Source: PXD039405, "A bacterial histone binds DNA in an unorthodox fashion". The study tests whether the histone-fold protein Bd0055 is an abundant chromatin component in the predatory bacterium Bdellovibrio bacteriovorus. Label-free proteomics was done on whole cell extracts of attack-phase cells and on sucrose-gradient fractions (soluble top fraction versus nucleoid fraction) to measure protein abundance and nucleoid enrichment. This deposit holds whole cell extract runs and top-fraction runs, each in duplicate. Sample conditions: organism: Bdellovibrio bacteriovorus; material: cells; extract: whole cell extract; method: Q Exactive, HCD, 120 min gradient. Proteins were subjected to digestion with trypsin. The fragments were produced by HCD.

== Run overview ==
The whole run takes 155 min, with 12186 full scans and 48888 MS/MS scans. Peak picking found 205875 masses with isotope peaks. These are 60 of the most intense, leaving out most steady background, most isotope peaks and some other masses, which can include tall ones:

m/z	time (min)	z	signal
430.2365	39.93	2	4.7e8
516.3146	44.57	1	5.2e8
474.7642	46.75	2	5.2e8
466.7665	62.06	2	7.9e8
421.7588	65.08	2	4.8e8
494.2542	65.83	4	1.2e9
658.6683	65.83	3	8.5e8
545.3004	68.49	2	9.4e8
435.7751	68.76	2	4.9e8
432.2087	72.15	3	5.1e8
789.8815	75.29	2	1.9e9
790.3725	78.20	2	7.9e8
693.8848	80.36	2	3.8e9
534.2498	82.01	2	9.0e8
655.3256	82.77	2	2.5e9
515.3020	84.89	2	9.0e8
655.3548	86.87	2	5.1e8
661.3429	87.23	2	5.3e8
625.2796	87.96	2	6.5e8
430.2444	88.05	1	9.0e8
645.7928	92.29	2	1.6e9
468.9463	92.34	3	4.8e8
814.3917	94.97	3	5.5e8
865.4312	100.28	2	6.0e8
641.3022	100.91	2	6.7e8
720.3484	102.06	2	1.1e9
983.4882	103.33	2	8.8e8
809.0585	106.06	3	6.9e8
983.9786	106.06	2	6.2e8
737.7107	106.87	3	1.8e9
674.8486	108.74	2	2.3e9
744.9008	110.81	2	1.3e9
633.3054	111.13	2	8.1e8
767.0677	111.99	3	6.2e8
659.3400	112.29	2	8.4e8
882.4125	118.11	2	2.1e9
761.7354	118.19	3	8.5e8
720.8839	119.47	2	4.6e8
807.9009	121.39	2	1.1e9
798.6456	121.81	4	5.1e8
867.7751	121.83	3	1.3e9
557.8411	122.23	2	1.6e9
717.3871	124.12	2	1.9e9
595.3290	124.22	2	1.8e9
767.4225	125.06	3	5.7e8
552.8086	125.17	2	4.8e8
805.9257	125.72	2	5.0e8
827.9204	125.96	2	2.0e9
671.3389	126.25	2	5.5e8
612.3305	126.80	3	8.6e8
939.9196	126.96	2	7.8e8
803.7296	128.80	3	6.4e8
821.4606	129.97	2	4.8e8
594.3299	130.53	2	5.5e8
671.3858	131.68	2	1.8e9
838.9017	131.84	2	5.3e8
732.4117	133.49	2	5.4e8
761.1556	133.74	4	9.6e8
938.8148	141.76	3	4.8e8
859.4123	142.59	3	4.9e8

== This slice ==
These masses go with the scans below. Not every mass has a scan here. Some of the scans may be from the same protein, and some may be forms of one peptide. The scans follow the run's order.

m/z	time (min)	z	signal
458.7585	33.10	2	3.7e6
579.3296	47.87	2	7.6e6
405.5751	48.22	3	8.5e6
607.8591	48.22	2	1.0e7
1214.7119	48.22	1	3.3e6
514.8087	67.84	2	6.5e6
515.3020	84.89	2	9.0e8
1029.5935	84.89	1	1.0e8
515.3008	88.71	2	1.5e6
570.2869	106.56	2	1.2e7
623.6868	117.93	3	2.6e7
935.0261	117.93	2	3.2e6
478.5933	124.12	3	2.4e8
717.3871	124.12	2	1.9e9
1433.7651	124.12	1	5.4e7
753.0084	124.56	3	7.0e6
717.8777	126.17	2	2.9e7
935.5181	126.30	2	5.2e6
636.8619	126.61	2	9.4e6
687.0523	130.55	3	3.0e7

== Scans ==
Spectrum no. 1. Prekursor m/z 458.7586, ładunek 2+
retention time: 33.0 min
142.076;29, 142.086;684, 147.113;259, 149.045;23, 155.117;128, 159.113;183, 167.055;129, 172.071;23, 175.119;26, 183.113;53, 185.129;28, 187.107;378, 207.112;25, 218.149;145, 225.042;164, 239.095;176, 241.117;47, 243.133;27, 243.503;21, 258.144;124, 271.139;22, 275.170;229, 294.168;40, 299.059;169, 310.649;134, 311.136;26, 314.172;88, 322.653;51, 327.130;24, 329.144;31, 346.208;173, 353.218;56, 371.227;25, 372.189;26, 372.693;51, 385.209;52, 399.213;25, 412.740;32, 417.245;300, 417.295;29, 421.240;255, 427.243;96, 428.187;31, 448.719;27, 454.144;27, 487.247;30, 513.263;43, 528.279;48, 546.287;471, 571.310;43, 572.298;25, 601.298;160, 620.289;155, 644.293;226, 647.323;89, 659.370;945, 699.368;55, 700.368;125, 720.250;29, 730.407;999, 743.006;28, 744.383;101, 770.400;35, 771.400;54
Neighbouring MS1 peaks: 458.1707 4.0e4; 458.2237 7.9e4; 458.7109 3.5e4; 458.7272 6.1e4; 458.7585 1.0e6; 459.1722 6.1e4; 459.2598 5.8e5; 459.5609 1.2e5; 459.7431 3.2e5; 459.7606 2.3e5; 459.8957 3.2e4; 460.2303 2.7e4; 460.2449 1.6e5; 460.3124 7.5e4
What it could be: {"K[Carboxymethyl]ALEAAGAK": "likely"}
Protein: Large ribosomal subunit protein bL12 (rplL, Q6MJ06), if the peptide is right
Peak assignments: [(730.407, "y8"), (659.370, "y7"), (546.287, "y6"), (417.245, "y5"), (147.113, "y1"), (275.170, "y3"), (159.113, "a1"), (346.208, "y4"), (218.149, "y2"), (258.144, "b2"), (314.172, "int(ALE)"), (353.218, "b3-H2O"), (699.368, "b7"), (385.209, "int(ALEA)"), (528.279, "y6-H2O"), (241.117, "b2-NH3"), (571.310, "b5"), (770.400, "b8"), (329.144, "int(EAAG)"), (185.129, "int(AL)"), (243.133, "int(LE)"), (371.227, "b3"), (271.139, "int(AAGA)")]

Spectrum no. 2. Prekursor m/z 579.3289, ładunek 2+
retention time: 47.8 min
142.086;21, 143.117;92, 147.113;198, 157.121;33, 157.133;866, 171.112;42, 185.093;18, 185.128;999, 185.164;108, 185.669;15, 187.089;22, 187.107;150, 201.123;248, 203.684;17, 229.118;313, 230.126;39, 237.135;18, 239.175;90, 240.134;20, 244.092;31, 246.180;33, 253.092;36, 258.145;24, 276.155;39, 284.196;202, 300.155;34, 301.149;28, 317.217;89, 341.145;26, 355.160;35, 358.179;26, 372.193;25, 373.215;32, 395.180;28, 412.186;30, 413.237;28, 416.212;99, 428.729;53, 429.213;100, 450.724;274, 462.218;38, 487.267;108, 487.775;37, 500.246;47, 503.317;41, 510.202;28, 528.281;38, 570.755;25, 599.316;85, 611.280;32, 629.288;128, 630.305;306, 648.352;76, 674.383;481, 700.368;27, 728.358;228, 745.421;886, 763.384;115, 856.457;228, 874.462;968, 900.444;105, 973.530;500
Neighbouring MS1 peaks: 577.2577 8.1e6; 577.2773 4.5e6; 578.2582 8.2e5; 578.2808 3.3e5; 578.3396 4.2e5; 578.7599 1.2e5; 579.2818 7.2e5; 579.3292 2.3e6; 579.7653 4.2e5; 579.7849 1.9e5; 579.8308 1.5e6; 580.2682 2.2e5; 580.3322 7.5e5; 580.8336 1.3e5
What it could be: {"ALVEAGNK[Carboxymethyl]AVK": "likely"}
Protein: Large ribosomal subunit protein bL12 (rplL, Q6MJ06), if the peptide is right
Peak assignments: [(185.128, "b2"), (874.462, "y8"), (745.421, "y7"), (157.133, "a2"), (973.530, "y9"), (674.383, "y6"), (229.118, "int(VE)"), (201.123, "int(VE-CO)"), (856.457, "y8-H2O"), (284.196, "b3"), (147.113, "y1"), (487.267, "y9++"), (143.117, "int(AV-CO)"), (317.217, "y3"), (428.729, "y8-H2O++"), (171.112, "int(AV)"), (503.317, "y4"), (300.155, "int(VEA)"), (246.180, "y2"), (373.215, "y7++"), (301.149, "int(NK[Carboxymethyl])"), (413.237, "b4"), (258.145, "int(K[Carboxymethyl]A)")]

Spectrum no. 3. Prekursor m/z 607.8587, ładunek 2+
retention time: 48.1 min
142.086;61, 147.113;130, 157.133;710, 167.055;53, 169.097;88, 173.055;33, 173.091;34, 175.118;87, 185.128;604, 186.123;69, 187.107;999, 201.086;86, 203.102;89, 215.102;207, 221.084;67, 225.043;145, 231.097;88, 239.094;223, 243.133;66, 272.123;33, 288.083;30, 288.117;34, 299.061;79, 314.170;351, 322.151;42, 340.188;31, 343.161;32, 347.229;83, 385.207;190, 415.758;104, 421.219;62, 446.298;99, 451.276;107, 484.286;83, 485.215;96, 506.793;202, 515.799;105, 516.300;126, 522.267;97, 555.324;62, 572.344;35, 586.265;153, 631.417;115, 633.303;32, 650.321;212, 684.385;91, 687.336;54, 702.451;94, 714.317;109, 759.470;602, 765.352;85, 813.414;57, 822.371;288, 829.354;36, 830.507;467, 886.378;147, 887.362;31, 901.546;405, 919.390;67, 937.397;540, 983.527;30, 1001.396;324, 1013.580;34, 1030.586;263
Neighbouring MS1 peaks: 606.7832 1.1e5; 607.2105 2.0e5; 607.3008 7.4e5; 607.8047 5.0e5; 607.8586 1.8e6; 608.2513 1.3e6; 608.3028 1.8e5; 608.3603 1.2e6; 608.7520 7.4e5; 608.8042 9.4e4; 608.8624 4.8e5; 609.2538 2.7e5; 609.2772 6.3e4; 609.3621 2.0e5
What it could be: {"ALEAAGAK[Carbamidomethyl]VTVK": "probable"}
Protein: Large ribosomal subunit protein bL12 (rplL, Q6MJ06)
Peak assignments: [(157.133, "a2"), (185.128, "b2"), (759.470, "y7"), (830.507, "y8"), (901.546, "y9"), (314.170, "b3"), (1030.586, "y10"), (506.793, "y10-H2O++"), (385.207, "b4"), (147.113, "y1"), (516.300, "y10++ iso1"), (631.417, "y5"), (451.276, "y9++"), (515.799, "y10++"), (415.758, "y8++"), (446.298, "y4"), (702.451, "y6"), (201.086, "int(EA)"), (347.229, "y3"), (243.133, "int(LE)"), (572.344, "y11++"), (173.091, "int(EA-CO)"), (272.123, "int(EAA)")]

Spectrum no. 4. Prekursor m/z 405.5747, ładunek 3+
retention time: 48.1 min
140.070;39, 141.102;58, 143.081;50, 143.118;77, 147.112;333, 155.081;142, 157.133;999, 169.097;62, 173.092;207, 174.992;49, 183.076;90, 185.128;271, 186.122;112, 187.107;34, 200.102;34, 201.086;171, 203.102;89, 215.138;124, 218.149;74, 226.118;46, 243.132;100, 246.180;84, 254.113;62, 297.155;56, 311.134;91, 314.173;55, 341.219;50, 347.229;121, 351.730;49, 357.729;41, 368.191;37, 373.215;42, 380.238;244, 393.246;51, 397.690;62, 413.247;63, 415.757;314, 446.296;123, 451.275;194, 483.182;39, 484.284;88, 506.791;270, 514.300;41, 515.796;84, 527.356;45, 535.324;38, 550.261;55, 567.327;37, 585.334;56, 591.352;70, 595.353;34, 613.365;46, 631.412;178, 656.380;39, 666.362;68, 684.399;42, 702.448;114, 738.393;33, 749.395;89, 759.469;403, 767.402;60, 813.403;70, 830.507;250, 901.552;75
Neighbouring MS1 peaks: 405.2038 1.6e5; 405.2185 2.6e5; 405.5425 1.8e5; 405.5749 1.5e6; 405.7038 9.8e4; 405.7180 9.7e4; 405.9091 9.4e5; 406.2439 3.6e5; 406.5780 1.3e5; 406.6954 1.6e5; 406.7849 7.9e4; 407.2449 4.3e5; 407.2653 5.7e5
Same neutral mass as scan 3, in a different charge state and at about the same time. Recurring here: that scan's y5, y6, y7, y8, y8++, y9, y9++ and y10++.
What it could be: {"ALEAAGAK[Carbamidomethyl]VTVK": "probable"}
Protein: Large ribosomal subunit protein bL12 (rplL, Q6MJ06)
Peak assignments: [(157.133, "a2"), (759.469, "y7"), (147.112, "y1"), (415.757, "y8++"), (185.128, "b2"), (506.791, "y10-H2O++"), (830.507, "y8"), (380.238, "y7++"), (173.092, "int(EA-CO)"), (451.275, "y9++"), (631.412, "y5"), (201.086, "int(EA)"), (215.138, "y4-NH3++"), (446.296, "y4"), (347.229, "y3"), (702.448, "y6"), (243.132, "int(LE)"), (183.076, "int(EA-H2O)"), (246.180, "y2"), (515.796, "y10++"), (901.552, "y9"), (413.247, "int(GAK[Carbamidomethyl]V)"), (314.173, "b3"), (143.081, "int(AA)"), (351.730, "y6++"), (200.102, "int(AAG)")]

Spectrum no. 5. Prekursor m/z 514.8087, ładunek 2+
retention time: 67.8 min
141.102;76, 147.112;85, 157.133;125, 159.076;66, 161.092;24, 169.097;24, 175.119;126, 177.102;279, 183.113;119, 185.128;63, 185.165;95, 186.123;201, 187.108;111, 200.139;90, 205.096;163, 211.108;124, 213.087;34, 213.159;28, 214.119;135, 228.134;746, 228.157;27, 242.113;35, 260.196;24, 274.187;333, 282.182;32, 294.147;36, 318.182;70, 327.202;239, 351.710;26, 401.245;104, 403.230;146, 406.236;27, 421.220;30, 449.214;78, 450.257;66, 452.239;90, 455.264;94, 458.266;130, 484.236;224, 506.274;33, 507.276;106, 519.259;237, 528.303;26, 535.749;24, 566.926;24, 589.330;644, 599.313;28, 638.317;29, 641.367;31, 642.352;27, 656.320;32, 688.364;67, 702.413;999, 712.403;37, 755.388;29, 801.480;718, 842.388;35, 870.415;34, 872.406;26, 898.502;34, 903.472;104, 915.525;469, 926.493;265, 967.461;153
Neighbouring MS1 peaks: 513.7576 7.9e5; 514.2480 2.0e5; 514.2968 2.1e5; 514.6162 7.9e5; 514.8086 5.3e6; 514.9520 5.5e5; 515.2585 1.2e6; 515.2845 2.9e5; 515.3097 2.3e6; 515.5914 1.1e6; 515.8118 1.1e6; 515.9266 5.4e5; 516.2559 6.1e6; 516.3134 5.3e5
What it could be: {"INVIK[Carboxymethyl]EVR": "likely"}
Protein: Large ribosomal subunit protein bL12 (rplL, Q6MJ06), if the peptide is right
Peak assignments: [(702.413, "y5"), (228.134, "b2"), (801.480, "y6"), (589.330, "y4"), (915.525, "y7"), (274.187, "y2"), (327.202, "b3"), (186.123, "int(NV-CO)"), (403.230, "y3"), (214.119, "int(NV)"), (458.266, "y7++"), (175.119, "y1"), (211.108, "b2-NH3"), (401.245, "y6++"), (185.165, "int(VI-CO)"), (200.139, "a2"), (898.502, "y7-NH3"), (213.159, "int(VI)"), (351.710, "y5++"), (528.303, "int(VIK[Carboxymethyl]E)")]

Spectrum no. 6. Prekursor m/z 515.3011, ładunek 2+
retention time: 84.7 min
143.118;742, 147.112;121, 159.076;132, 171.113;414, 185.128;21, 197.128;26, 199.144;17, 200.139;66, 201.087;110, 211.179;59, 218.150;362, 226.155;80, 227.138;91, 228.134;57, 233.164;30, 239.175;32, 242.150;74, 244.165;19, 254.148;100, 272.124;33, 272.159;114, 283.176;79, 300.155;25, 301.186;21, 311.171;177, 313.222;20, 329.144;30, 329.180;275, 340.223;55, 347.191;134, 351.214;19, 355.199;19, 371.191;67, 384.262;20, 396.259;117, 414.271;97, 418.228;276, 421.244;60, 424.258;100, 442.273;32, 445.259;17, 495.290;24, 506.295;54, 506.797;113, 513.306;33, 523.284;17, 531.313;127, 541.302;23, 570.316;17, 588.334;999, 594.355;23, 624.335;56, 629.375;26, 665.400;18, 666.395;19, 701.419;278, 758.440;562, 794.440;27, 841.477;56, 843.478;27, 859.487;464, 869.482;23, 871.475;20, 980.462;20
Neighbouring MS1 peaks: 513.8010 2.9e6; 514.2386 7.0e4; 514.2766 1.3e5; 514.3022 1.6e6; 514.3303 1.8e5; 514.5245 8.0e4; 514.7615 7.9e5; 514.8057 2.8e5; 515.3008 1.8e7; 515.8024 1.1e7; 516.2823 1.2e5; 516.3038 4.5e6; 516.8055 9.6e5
What it could be: {"GLTGLGLAEAK": "confident"}
Protein: Large ribosomal subunit protein bL12 (rplL, Q6MJ06)
Peak assignments: [(588.334, "y6"), (143.118, "a2"), (758.440, "y8"), (859.487, "y9"), (171.113, "b2"), (218.150, "y2"), (701.419, "y7"), (418.228, "y4"), (329.180, "b4"), (311.171, "b4-H2O"), (347.191, "y3"), (159.076, "int(TG)"), (531.313, "y5"), (147.112, "y1"), (272.159, "b3"), (201.087, "int(AE)"), (254.148, "b3-H2O"), (424.258, "b5-H2O"), (242.150, "int(GLA)"), (371.191, "int(GLAE)"), (200.139, "y2-H2O"), (421.244, "y9-H2O++"), (228.134, "int(GLG)"), (841.477, "y9-H2O"), (506.295, "parent-H2O++"), (272.124, "int(AEA)"), (513.306, "y5-H2O"), (794.440, "b9-H2O"), (594.355, "b7-H2O"), (185.128, "int(LA)"), (301.186, "a4"), (244.165, "a3"), (351.214, "y7++"), (665.400, "b8-H2O")]

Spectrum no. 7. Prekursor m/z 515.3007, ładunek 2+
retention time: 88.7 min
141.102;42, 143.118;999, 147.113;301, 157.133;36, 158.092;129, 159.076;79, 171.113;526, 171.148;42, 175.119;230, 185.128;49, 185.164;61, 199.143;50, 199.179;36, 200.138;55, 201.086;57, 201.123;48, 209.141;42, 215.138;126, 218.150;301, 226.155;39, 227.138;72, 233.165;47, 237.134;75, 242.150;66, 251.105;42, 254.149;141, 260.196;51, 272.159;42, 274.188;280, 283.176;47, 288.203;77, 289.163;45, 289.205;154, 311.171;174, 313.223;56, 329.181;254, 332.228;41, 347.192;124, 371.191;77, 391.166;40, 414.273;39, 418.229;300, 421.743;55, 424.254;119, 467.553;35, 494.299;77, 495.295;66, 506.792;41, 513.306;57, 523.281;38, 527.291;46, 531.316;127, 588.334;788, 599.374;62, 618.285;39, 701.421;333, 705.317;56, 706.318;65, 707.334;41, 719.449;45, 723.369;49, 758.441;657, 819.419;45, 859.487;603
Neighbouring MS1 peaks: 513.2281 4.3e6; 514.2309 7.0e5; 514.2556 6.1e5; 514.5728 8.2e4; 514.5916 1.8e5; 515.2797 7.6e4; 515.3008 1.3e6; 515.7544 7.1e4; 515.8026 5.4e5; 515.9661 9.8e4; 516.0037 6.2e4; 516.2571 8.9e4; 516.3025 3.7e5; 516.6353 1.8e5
Same precursor as scan 6, but 4 min later. Recurring here: that scan's y2, y3, y4, y5, y6, y7, y8 and y9.
What it could be: {"GLTGLGLAEAK": "confident"}
Protein: Large ribosomal subunit protein bL12 (rplL, Q6MJ06)
Peak assignments: [(143.118, "a2"), (588.334, "y6"), (758.441, "y8"), (859.487, "y9"), (171.113, "b2"), (701.421, "y7"), (147.113, "y1"), (218.150, "y2"), (418.229, "y4"), (329.181, "b4"), (311.171, "b4-H2O"), (254.149, "b3-H2O"), (531.316, "y5"), (215.138, "int(LT)"), (347.192, "y3"), (424.254, "b5-H2O"), (159.076, "int(TG)"), (371.191, "int(GLAE)"), (242.150, "int(GLA)"), (201.086, "int(AE)"), (513.306, "y5-H2O"), (200.138, "y2-H2O"), (185.128, "int(LA)"), (201.123, "y2-NH3"), (272.159, "b3"), (506.792, "parent-NH3++"), (157.133, "int(LA-CO)")]

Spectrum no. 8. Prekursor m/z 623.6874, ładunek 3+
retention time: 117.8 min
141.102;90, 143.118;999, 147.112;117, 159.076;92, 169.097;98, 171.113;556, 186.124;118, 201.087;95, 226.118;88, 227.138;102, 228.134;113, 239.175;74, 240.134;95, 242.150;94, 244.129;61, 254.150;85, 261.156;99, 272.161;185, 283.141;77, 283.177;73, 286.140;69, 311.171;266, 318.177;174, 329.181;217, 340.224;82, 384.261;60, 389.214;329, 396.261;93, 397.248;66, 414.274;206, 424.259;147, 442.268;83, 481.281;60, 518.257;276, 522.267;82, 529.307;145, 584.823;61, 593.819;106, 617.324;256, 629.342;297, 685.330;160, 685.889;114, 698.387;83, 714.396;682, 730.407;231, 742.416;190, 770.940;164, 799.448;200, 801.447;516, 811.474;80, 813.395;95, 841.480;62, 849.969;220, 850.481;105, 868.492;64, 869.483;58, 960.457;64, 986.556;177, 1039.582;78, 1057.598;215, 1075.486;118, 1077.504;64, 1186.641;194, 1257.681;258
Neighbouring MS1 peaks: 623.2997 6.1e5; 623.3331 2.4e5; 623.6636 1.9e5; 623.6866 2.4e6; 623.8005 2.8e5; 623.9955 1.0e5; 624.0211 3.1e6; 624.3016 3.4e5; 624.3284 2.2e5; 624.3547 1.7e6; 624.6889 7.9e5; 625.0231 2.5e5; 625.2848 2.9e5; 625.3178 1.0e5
Compared with scan 6, this peptide measures about 839.45 Da heavier. The peaks in common include that scan's b2, b3, b4 and y1. Shifted by that mass, divided by the ion's charge: that scan's y2 to 1057.598 (y10 here), y3 to 1186.641 (y11 here), y4 to 1257.681 (y12 here), y7++ to 770.940 (y15++ here).
What it could be: {"GLTGLGLAEAK[Carbamidomethyl]ALVEAGNK": "probable"}
Protein: Large ribosomal subunit protein bL12 (rplL, Q6MJ06)
Peak assignments: [(143.118, "a2"), (714.396, "y14++"), (171.113, "b2"), (801.447, "y8"), (389.214, "y4"), (629.342, "y12++"), (518.257, "y5"), (311.171, "b4-H2O"), (1257.681, "y12"), (617.324, "y6"), (730.407, "y7"), (849.969, "y17++"), (329.181, "b4"), (1057.598, "y10"), (414.274, "a5"), (799.448, "y16++"), (1186.641, "y11"), (272.161, "b3"), (986.556, "y9"), (318.177, "y3"), (770.940, "y15++"), (424.259, "b5-H2O"), (529.307, "y10++"), (147.112, "y1"), (685.889, "y13++"), (228.134, "int(GLG)"), (593.819, "y11++"), (261.156, "y2"), (201.087, "int(AE)"), (242.150, "int(GLA)"), (159.076, "int(TG)"), (254.150, "b3-H2O"), (442.268, "b5"), (1039.582, "y10-H2O"), (584.823, "y11-H2O++"), (244.129, "y2-NH3"), (481.281, "b6-H2O")]

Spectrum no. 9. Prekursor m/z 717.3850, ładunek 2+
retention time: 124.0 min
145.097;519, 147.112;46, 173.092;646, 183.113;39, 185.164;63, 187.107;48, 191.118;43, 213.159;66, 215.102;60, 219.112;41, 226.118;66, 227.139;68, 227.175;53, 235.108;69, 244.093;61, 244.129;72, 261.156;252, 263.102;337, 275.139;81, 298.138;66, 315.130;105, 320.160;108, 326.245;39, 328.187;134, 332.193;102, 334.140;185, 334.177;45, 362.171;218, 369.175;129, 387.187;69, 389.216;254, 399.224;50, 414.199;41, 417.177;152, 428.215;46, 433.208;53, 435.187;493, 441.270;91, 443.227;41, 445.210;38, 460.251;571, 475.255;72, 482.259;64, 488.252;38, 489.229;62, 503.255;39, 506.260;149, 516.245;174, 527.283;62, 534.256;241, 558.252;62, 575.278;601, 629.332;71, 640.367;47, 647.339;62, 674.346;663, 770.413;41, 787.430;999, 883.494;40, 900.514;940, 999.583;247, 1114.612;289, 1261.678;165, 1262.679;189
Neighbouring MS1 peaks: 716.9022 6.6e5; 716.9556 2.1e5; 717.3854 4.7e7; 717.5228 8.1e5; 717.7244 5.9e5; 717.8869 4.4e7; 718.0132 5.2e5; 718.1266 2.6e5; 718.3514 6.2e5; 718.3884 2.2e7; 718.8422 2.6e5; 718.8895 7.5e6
What it could be: {"TAFDVILVDAGANK": "confident"}
Protein: Large ribosomal subunit protein bL12 (rplL, Q6MJ06)
Peak assignments: [(787.430, "y8"), (900.514, "y9"), (674.346, "y7"), (173.092, "b2"), (575.278, "y6"), (460.251, "y5"), (145.097, "a2"), (435.187, "b4"), (263.102, "int(FD)"), (1114.612, "y11"), (389.216, "y4"), (261.156, "y2"), (999.583, "y10"), (534.256, "b5"), (362.171, "int(FDV)"), (1262.679, "y12 iso1"), (334.140, "int(AFD)"), (516.245, "b5-H2O"), (1261.678, "y12"), (417.177, "b4-H2O"), (506.260, "a5"), (328.187, "int(DVI)"), (320.160, "b3"), (315.130, "int(DAGA)"), (332.193, "y3"), (441.270, "int(DVIL)"), (475.255, "int(FDVI)"), (244.129, "y2-NH3"), (629.332, "b6-H2O"), (235.108, "int(FD-CO)"), (213.159, "int(VI)"), (185.164, "int(VI-CO)"), (647.339, "b6"), (558.252, "y6-NH3"), (244.093, "int(DAG)"), (215.102, "int(DV)"), (227.175, "int(IL)"), (433.208, "int(AFDV)"), (399.224, "int(LVDA)"), (187.107, "int(DV-CO)"), (147.112, "y1"), (191.118, "int(AF-CO)"), (219.112, "int(AF)"), (443.227, "y5-NH3"), (883.494, "y9-NH3"), (326.245, "int(VIL)")]

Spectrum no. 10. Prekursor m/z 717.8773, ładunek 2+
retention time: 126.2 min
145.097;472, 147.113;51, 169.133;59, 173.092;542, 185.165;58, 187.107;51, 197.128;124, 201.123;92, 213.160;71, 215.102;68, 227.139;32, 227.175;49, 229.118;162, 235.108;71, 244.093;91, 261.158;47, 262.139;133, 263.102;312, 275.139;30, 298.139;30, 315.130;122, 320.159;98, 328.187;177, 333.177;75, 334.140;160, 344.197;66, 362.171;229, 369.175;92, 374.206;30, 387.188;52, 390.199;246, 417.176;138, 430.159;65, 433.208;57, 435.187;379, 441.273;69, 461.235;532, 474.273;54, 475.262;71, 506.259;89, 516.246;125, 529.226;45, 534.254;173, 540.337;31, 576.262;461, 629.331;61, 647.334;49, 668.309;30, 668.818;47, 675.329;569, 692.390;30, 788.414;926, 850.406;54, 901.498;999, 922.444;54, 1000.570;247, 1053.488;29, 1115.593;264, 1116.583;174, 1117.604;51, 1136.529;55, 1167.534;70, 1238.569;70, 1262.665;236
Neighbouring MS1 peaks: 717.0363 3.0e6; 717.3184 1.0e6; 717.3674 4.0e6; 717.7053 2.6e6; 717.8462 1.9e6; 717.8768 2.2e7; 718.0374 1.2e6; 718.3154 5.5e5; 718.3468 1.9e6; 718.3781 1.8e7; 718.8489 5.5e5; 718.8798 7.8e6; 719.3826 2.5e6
Relative to scan 9, the neutral mass is about 0.98 Da heavier. Shared peaks include that scan's b2, b3, b4, b5, b6 and y1. Moved by the same mass: scan 9's y2 to 262.139, y3 to 333.177, y4 to 390.199, y5 to 461.235, y6 to 576.262.
What it could be: {"TAFDVILVDAGAN[Deamidated]K": "confident"}
Protein: Large ribosomal subunit protein bL12 (rplL, Q6MJ06)
Peak assignments: [(901.498, "y9"), (788.414, "y8"), (675.329, "y7"), (173.092, "b2"), (461.235, "y5"), (145.097, "a2"), (576.262, "y6"), (435.187, "b4"), (263.102, "int(FD)"), (1115.593, "y11"), (1000.570, "y10"), (390.199, "y4"), (1262.665, "y12"), (362.171, "int(FDV)"), (328.187, "int(DVI)"), (534.254, "b5"), (334.140, "int(AFD)"), (417.176, "b4-H2O"), (262.139, "y2"), (516.246, "b5-H2O"), (315.130, "int(DAGA)"), (320.159, "b3"), (244.093, "int(DAG)"), (506.259, "a5"), (333.177, "y3"), (213.160, "int(VI)"), (235.108, "int(FD-CO)"), (441.273, "int(DVIL)"), (215.102, "int(DV)"), (629.331, "b6-H2O"), (185.165, "int(VI-CO)"), (433.208, "int(AFDV)"), (147.113, "y1"), (187.107, "int(DV-CO)"), (227.175, "int(IL)"), (647.334, "b6")]

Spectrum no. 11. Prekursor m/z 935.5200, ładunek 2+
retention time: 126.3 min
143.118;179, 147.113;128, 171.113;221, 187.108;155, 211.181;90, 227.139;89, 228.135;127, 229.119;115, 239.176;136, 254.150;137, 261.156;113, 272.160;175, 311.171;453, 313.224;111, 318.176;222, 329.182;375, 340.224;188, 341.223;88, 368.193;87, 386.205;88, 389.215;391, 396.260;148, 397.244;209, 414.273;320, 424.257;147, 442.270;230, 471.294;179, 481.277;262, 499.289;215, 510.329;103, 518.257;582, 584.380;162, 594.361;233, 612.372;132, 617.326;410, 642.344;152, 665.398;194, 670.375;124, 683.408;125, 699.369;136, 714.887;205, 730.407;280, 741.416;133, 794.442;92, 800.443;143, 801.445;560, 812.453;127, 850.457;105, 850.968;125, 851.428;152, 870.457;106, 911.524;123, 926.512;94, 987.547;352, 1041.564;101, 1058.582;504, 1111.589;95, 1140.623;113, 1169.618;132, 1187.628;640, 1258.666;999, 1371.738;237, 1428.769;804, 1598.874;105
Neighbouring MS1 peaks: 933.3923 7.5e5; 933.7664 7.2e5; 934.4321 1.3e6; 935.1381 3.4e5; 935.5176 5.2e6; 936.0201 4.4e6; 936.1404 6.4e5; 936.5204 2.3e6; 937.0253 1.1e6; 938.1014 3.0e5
Compared with scan 8, the neutral mass is about 0.99 Da heavier. Recurring here: scan 8's y1, y2, y3, y4, y5, y6, y7 and y8. Moved by the same mass, divided by the ion's charge: that scan's y9 to 987.547, y10 to 1058.582, y11 to 1187.628, y12 to 1258.666, y14++ to 714.887.
What it could be: {"GLTGLGLAEAK[Carboxymethyl]ALVEAGNK": "likely"}
Protein: Large ribosomal subunit protein bL12 (rplL, Q6MJ06), if the peptide is right
Peak assignments: [(1258.666, "y12"), (1428.769, "y14"), (1187.628, "y11"), (518.257, "y5"), (801.445, "y8"), (1058.582, "y10"), (311.171, "b4-H2O"), (617.326, "y6"), (389.215, "y4"), (329.182, "b4"), (987.547, "y9"), (414.273, "a5"), (730.407, "y7"), (481.277, "b6-H2O"), (1371.738, "y13"), (594.361, "b7-H2O"), (442.270, "b5"), (318.176, "y3"), (171.113, "b2"), (499.289, "b6"), (714.887, "y14++"), (665.398, "b8-H2O"), (471.294, "a6"), (143.118, "a2"), (272.160, "b3"), (584.380, "a7"), (424.257, "b5-H2O"), (254.150, "b3-H2O"), (741.416, "b15++"), (1169.618, "y11-H2O"), (612.372, "b7"), (147.113, "y1"), (812.453, "b9"), (228.135, "int(GLG)"), (683.408, "b8"), (229.119, "int(VE)"), (261.156, "y2"), (1140.623, "b12"), (1598.874, "y16"), (850.457, "y17++"), (1041.564, "y10-NH3"), (926.512, "parent-H2O++"), (794.442, "b9-H2O")]

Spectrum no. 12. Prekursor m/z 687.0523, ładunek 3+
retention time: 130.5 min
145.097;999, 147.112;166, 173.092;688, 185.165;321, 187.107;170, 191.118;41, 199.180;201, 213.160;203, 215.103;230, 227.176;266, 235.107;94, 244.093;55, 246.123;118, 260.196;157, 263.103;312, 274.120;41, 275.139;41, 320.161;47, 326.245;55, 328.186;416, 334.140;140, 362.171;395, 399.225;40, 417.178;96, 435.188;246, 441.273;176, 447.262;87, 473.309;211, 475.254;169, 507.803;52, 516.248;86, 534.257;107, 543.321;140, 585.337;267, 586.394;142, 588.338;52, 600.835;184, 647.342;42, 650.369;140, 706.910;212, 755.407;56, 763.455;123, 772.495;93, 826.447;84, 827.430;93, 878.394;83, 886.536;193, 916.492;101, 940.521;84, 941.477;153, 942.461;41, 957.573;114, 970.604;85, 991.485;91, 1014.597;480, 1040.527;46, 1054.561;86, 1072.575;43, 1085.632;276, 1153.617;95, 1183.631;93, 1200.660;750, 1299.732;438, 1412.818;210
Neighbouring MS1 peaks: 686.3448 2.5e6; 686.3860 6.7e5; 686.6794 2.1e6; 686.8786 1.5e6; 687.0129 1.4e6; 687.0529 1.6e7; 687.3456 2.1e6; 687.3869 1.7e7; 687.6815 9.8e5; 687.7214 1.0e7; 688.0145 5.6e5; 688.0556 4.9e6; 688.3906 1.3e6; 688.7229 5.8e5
Compared with scan 9, the neutral mass is about 625.38 Da heavier. Shared peaks include scan 9's b2, b3, b4, b5, b6 and y1. Shifted by that mass: scan 9's y2 to 886.536 (y7 here), y3 to 957.573 (y8 here), y4 to 1014.597 (y9 here), y5 to 1085.632 (y10 here), y6 to 1200.660 (y11 here).
What it could be: {"TAFDVILVDAGANK[Carboxymethyl]INVIK": "likely"}
Protein: Large ribosomal subunit protein bL12 (rplL, Q6MJ06), if the peptide is right
Peak assignments: [(145.097, "a2"), (1200.660, "y11"), (173.092, "b2"), (1014.597, "y9"), (1299.732, "y12"), (328.186, "int(DVI)"), (362.171, "int(FDV)"), (185.165, "int(VI-CO)"), (263.103, "int(FD)"), (1085.632, "y10"), (227.176, "int(IL)"), (435.188, "b4"), (215.103, "int(DV)"), (706.910, "y13++"), (473.309, "y4"), (1412.818, "y13"), (213.160, "int(VI)"), (199.180, "int(IL-CO)"), (886.536, "y7"), (600.835, "y11++"), (441.273, "int(DVIL)"), (187.107, "int(DV-CO)"), (475.254, "int(FDVI)"), (147.112, "y1"), (260.196, "y2"), (586.394, "y5"), (334.140, "int(AFD)"), (543.321, "y10++"), (650.369, "y12++"), (763.455, "y14++"), (957.573, "y8"), (534.257, "b5"), (417.178, "b4-H2O"), (235.107, "int(FD-CO)"), (772.495, "y6"), (1183.631, "y11-NH3"), (516.248, "b5-H2O"), (326.245, "int(VIL)"), (244.093, "int(DAG)"), (507.803, "y9++"), (320.161, "b3"), (647.342, "b6"), (399.225, "int(LVDA)")]

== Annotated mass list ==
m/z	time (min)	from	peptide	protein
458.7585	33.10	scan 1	K[Carboxymethyl]ALEAAGAK (uncertain)	rplL, if the peptide is right
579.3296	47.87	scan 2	ALVEAGNK[Carboxymethyl]AVK (uncertain)	rplL, if the peptide is right
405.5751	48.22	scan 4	ALEAAGAK[Carbamidomethyl]VTVK	rplL
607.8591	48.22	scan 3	ALEAAGAK[Carbamidomethyl]VTVK	rplL
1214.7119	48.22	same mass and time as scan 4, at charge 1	ALEAAGAK[Carbamidomethyl]VTVK	rplL
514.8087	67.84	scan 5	INVIK[Carboxymethyl]EVR (uncertain)	rplL, if the peptide is right
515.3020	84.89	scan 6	GLTGLGLAEAK	rplL
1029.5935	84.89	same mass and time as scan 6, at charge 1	GLTGLGLAEAK	rplL
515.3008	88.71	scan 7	GLTGLGLAEAK	rplL
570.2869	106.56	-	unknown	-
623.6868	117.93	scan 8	GLTGLGLAEAK[Carbamidomethyl]ALVEAGNK	rplL
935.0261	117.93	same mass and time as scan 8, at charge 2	GLTGLGLAEAK[Carbamidomethyl]ALVEAGNK	rplL
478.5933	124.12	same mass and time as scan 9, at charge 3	TAFDVILVDAGANK	rplL
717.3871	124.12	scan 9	TAFDVILVDAGANK	rplL
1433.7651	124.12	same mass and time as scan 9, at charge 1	TAFDVILVDAGANK	rplL
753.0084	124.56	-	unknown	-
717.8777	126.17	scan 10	TAFDVILVDAGAN[Deamidated]K	rplL
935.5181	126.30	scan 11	GLTGLGLAEAK[Carboxymethyl]ALVEAGNK (uncertain)	rplL, if the peptide is right
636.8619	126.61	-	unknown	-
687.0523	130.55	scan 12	TAFDVILVDAGANK[Carboxymethyl]INVIK (uncertain)	rplL, if the peptide is right

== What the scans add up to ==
- Scans 3, 4, 6, 7, 8, 9 and 10: 4 peptides of Large ribosomal subunit protein bL12 (rplL, Q6MJ06). These scans cover residues 54-67, 76-94 and 111-122 of its 122 residues. Scans 1, 2, 5, 11 and 12 may belong here too.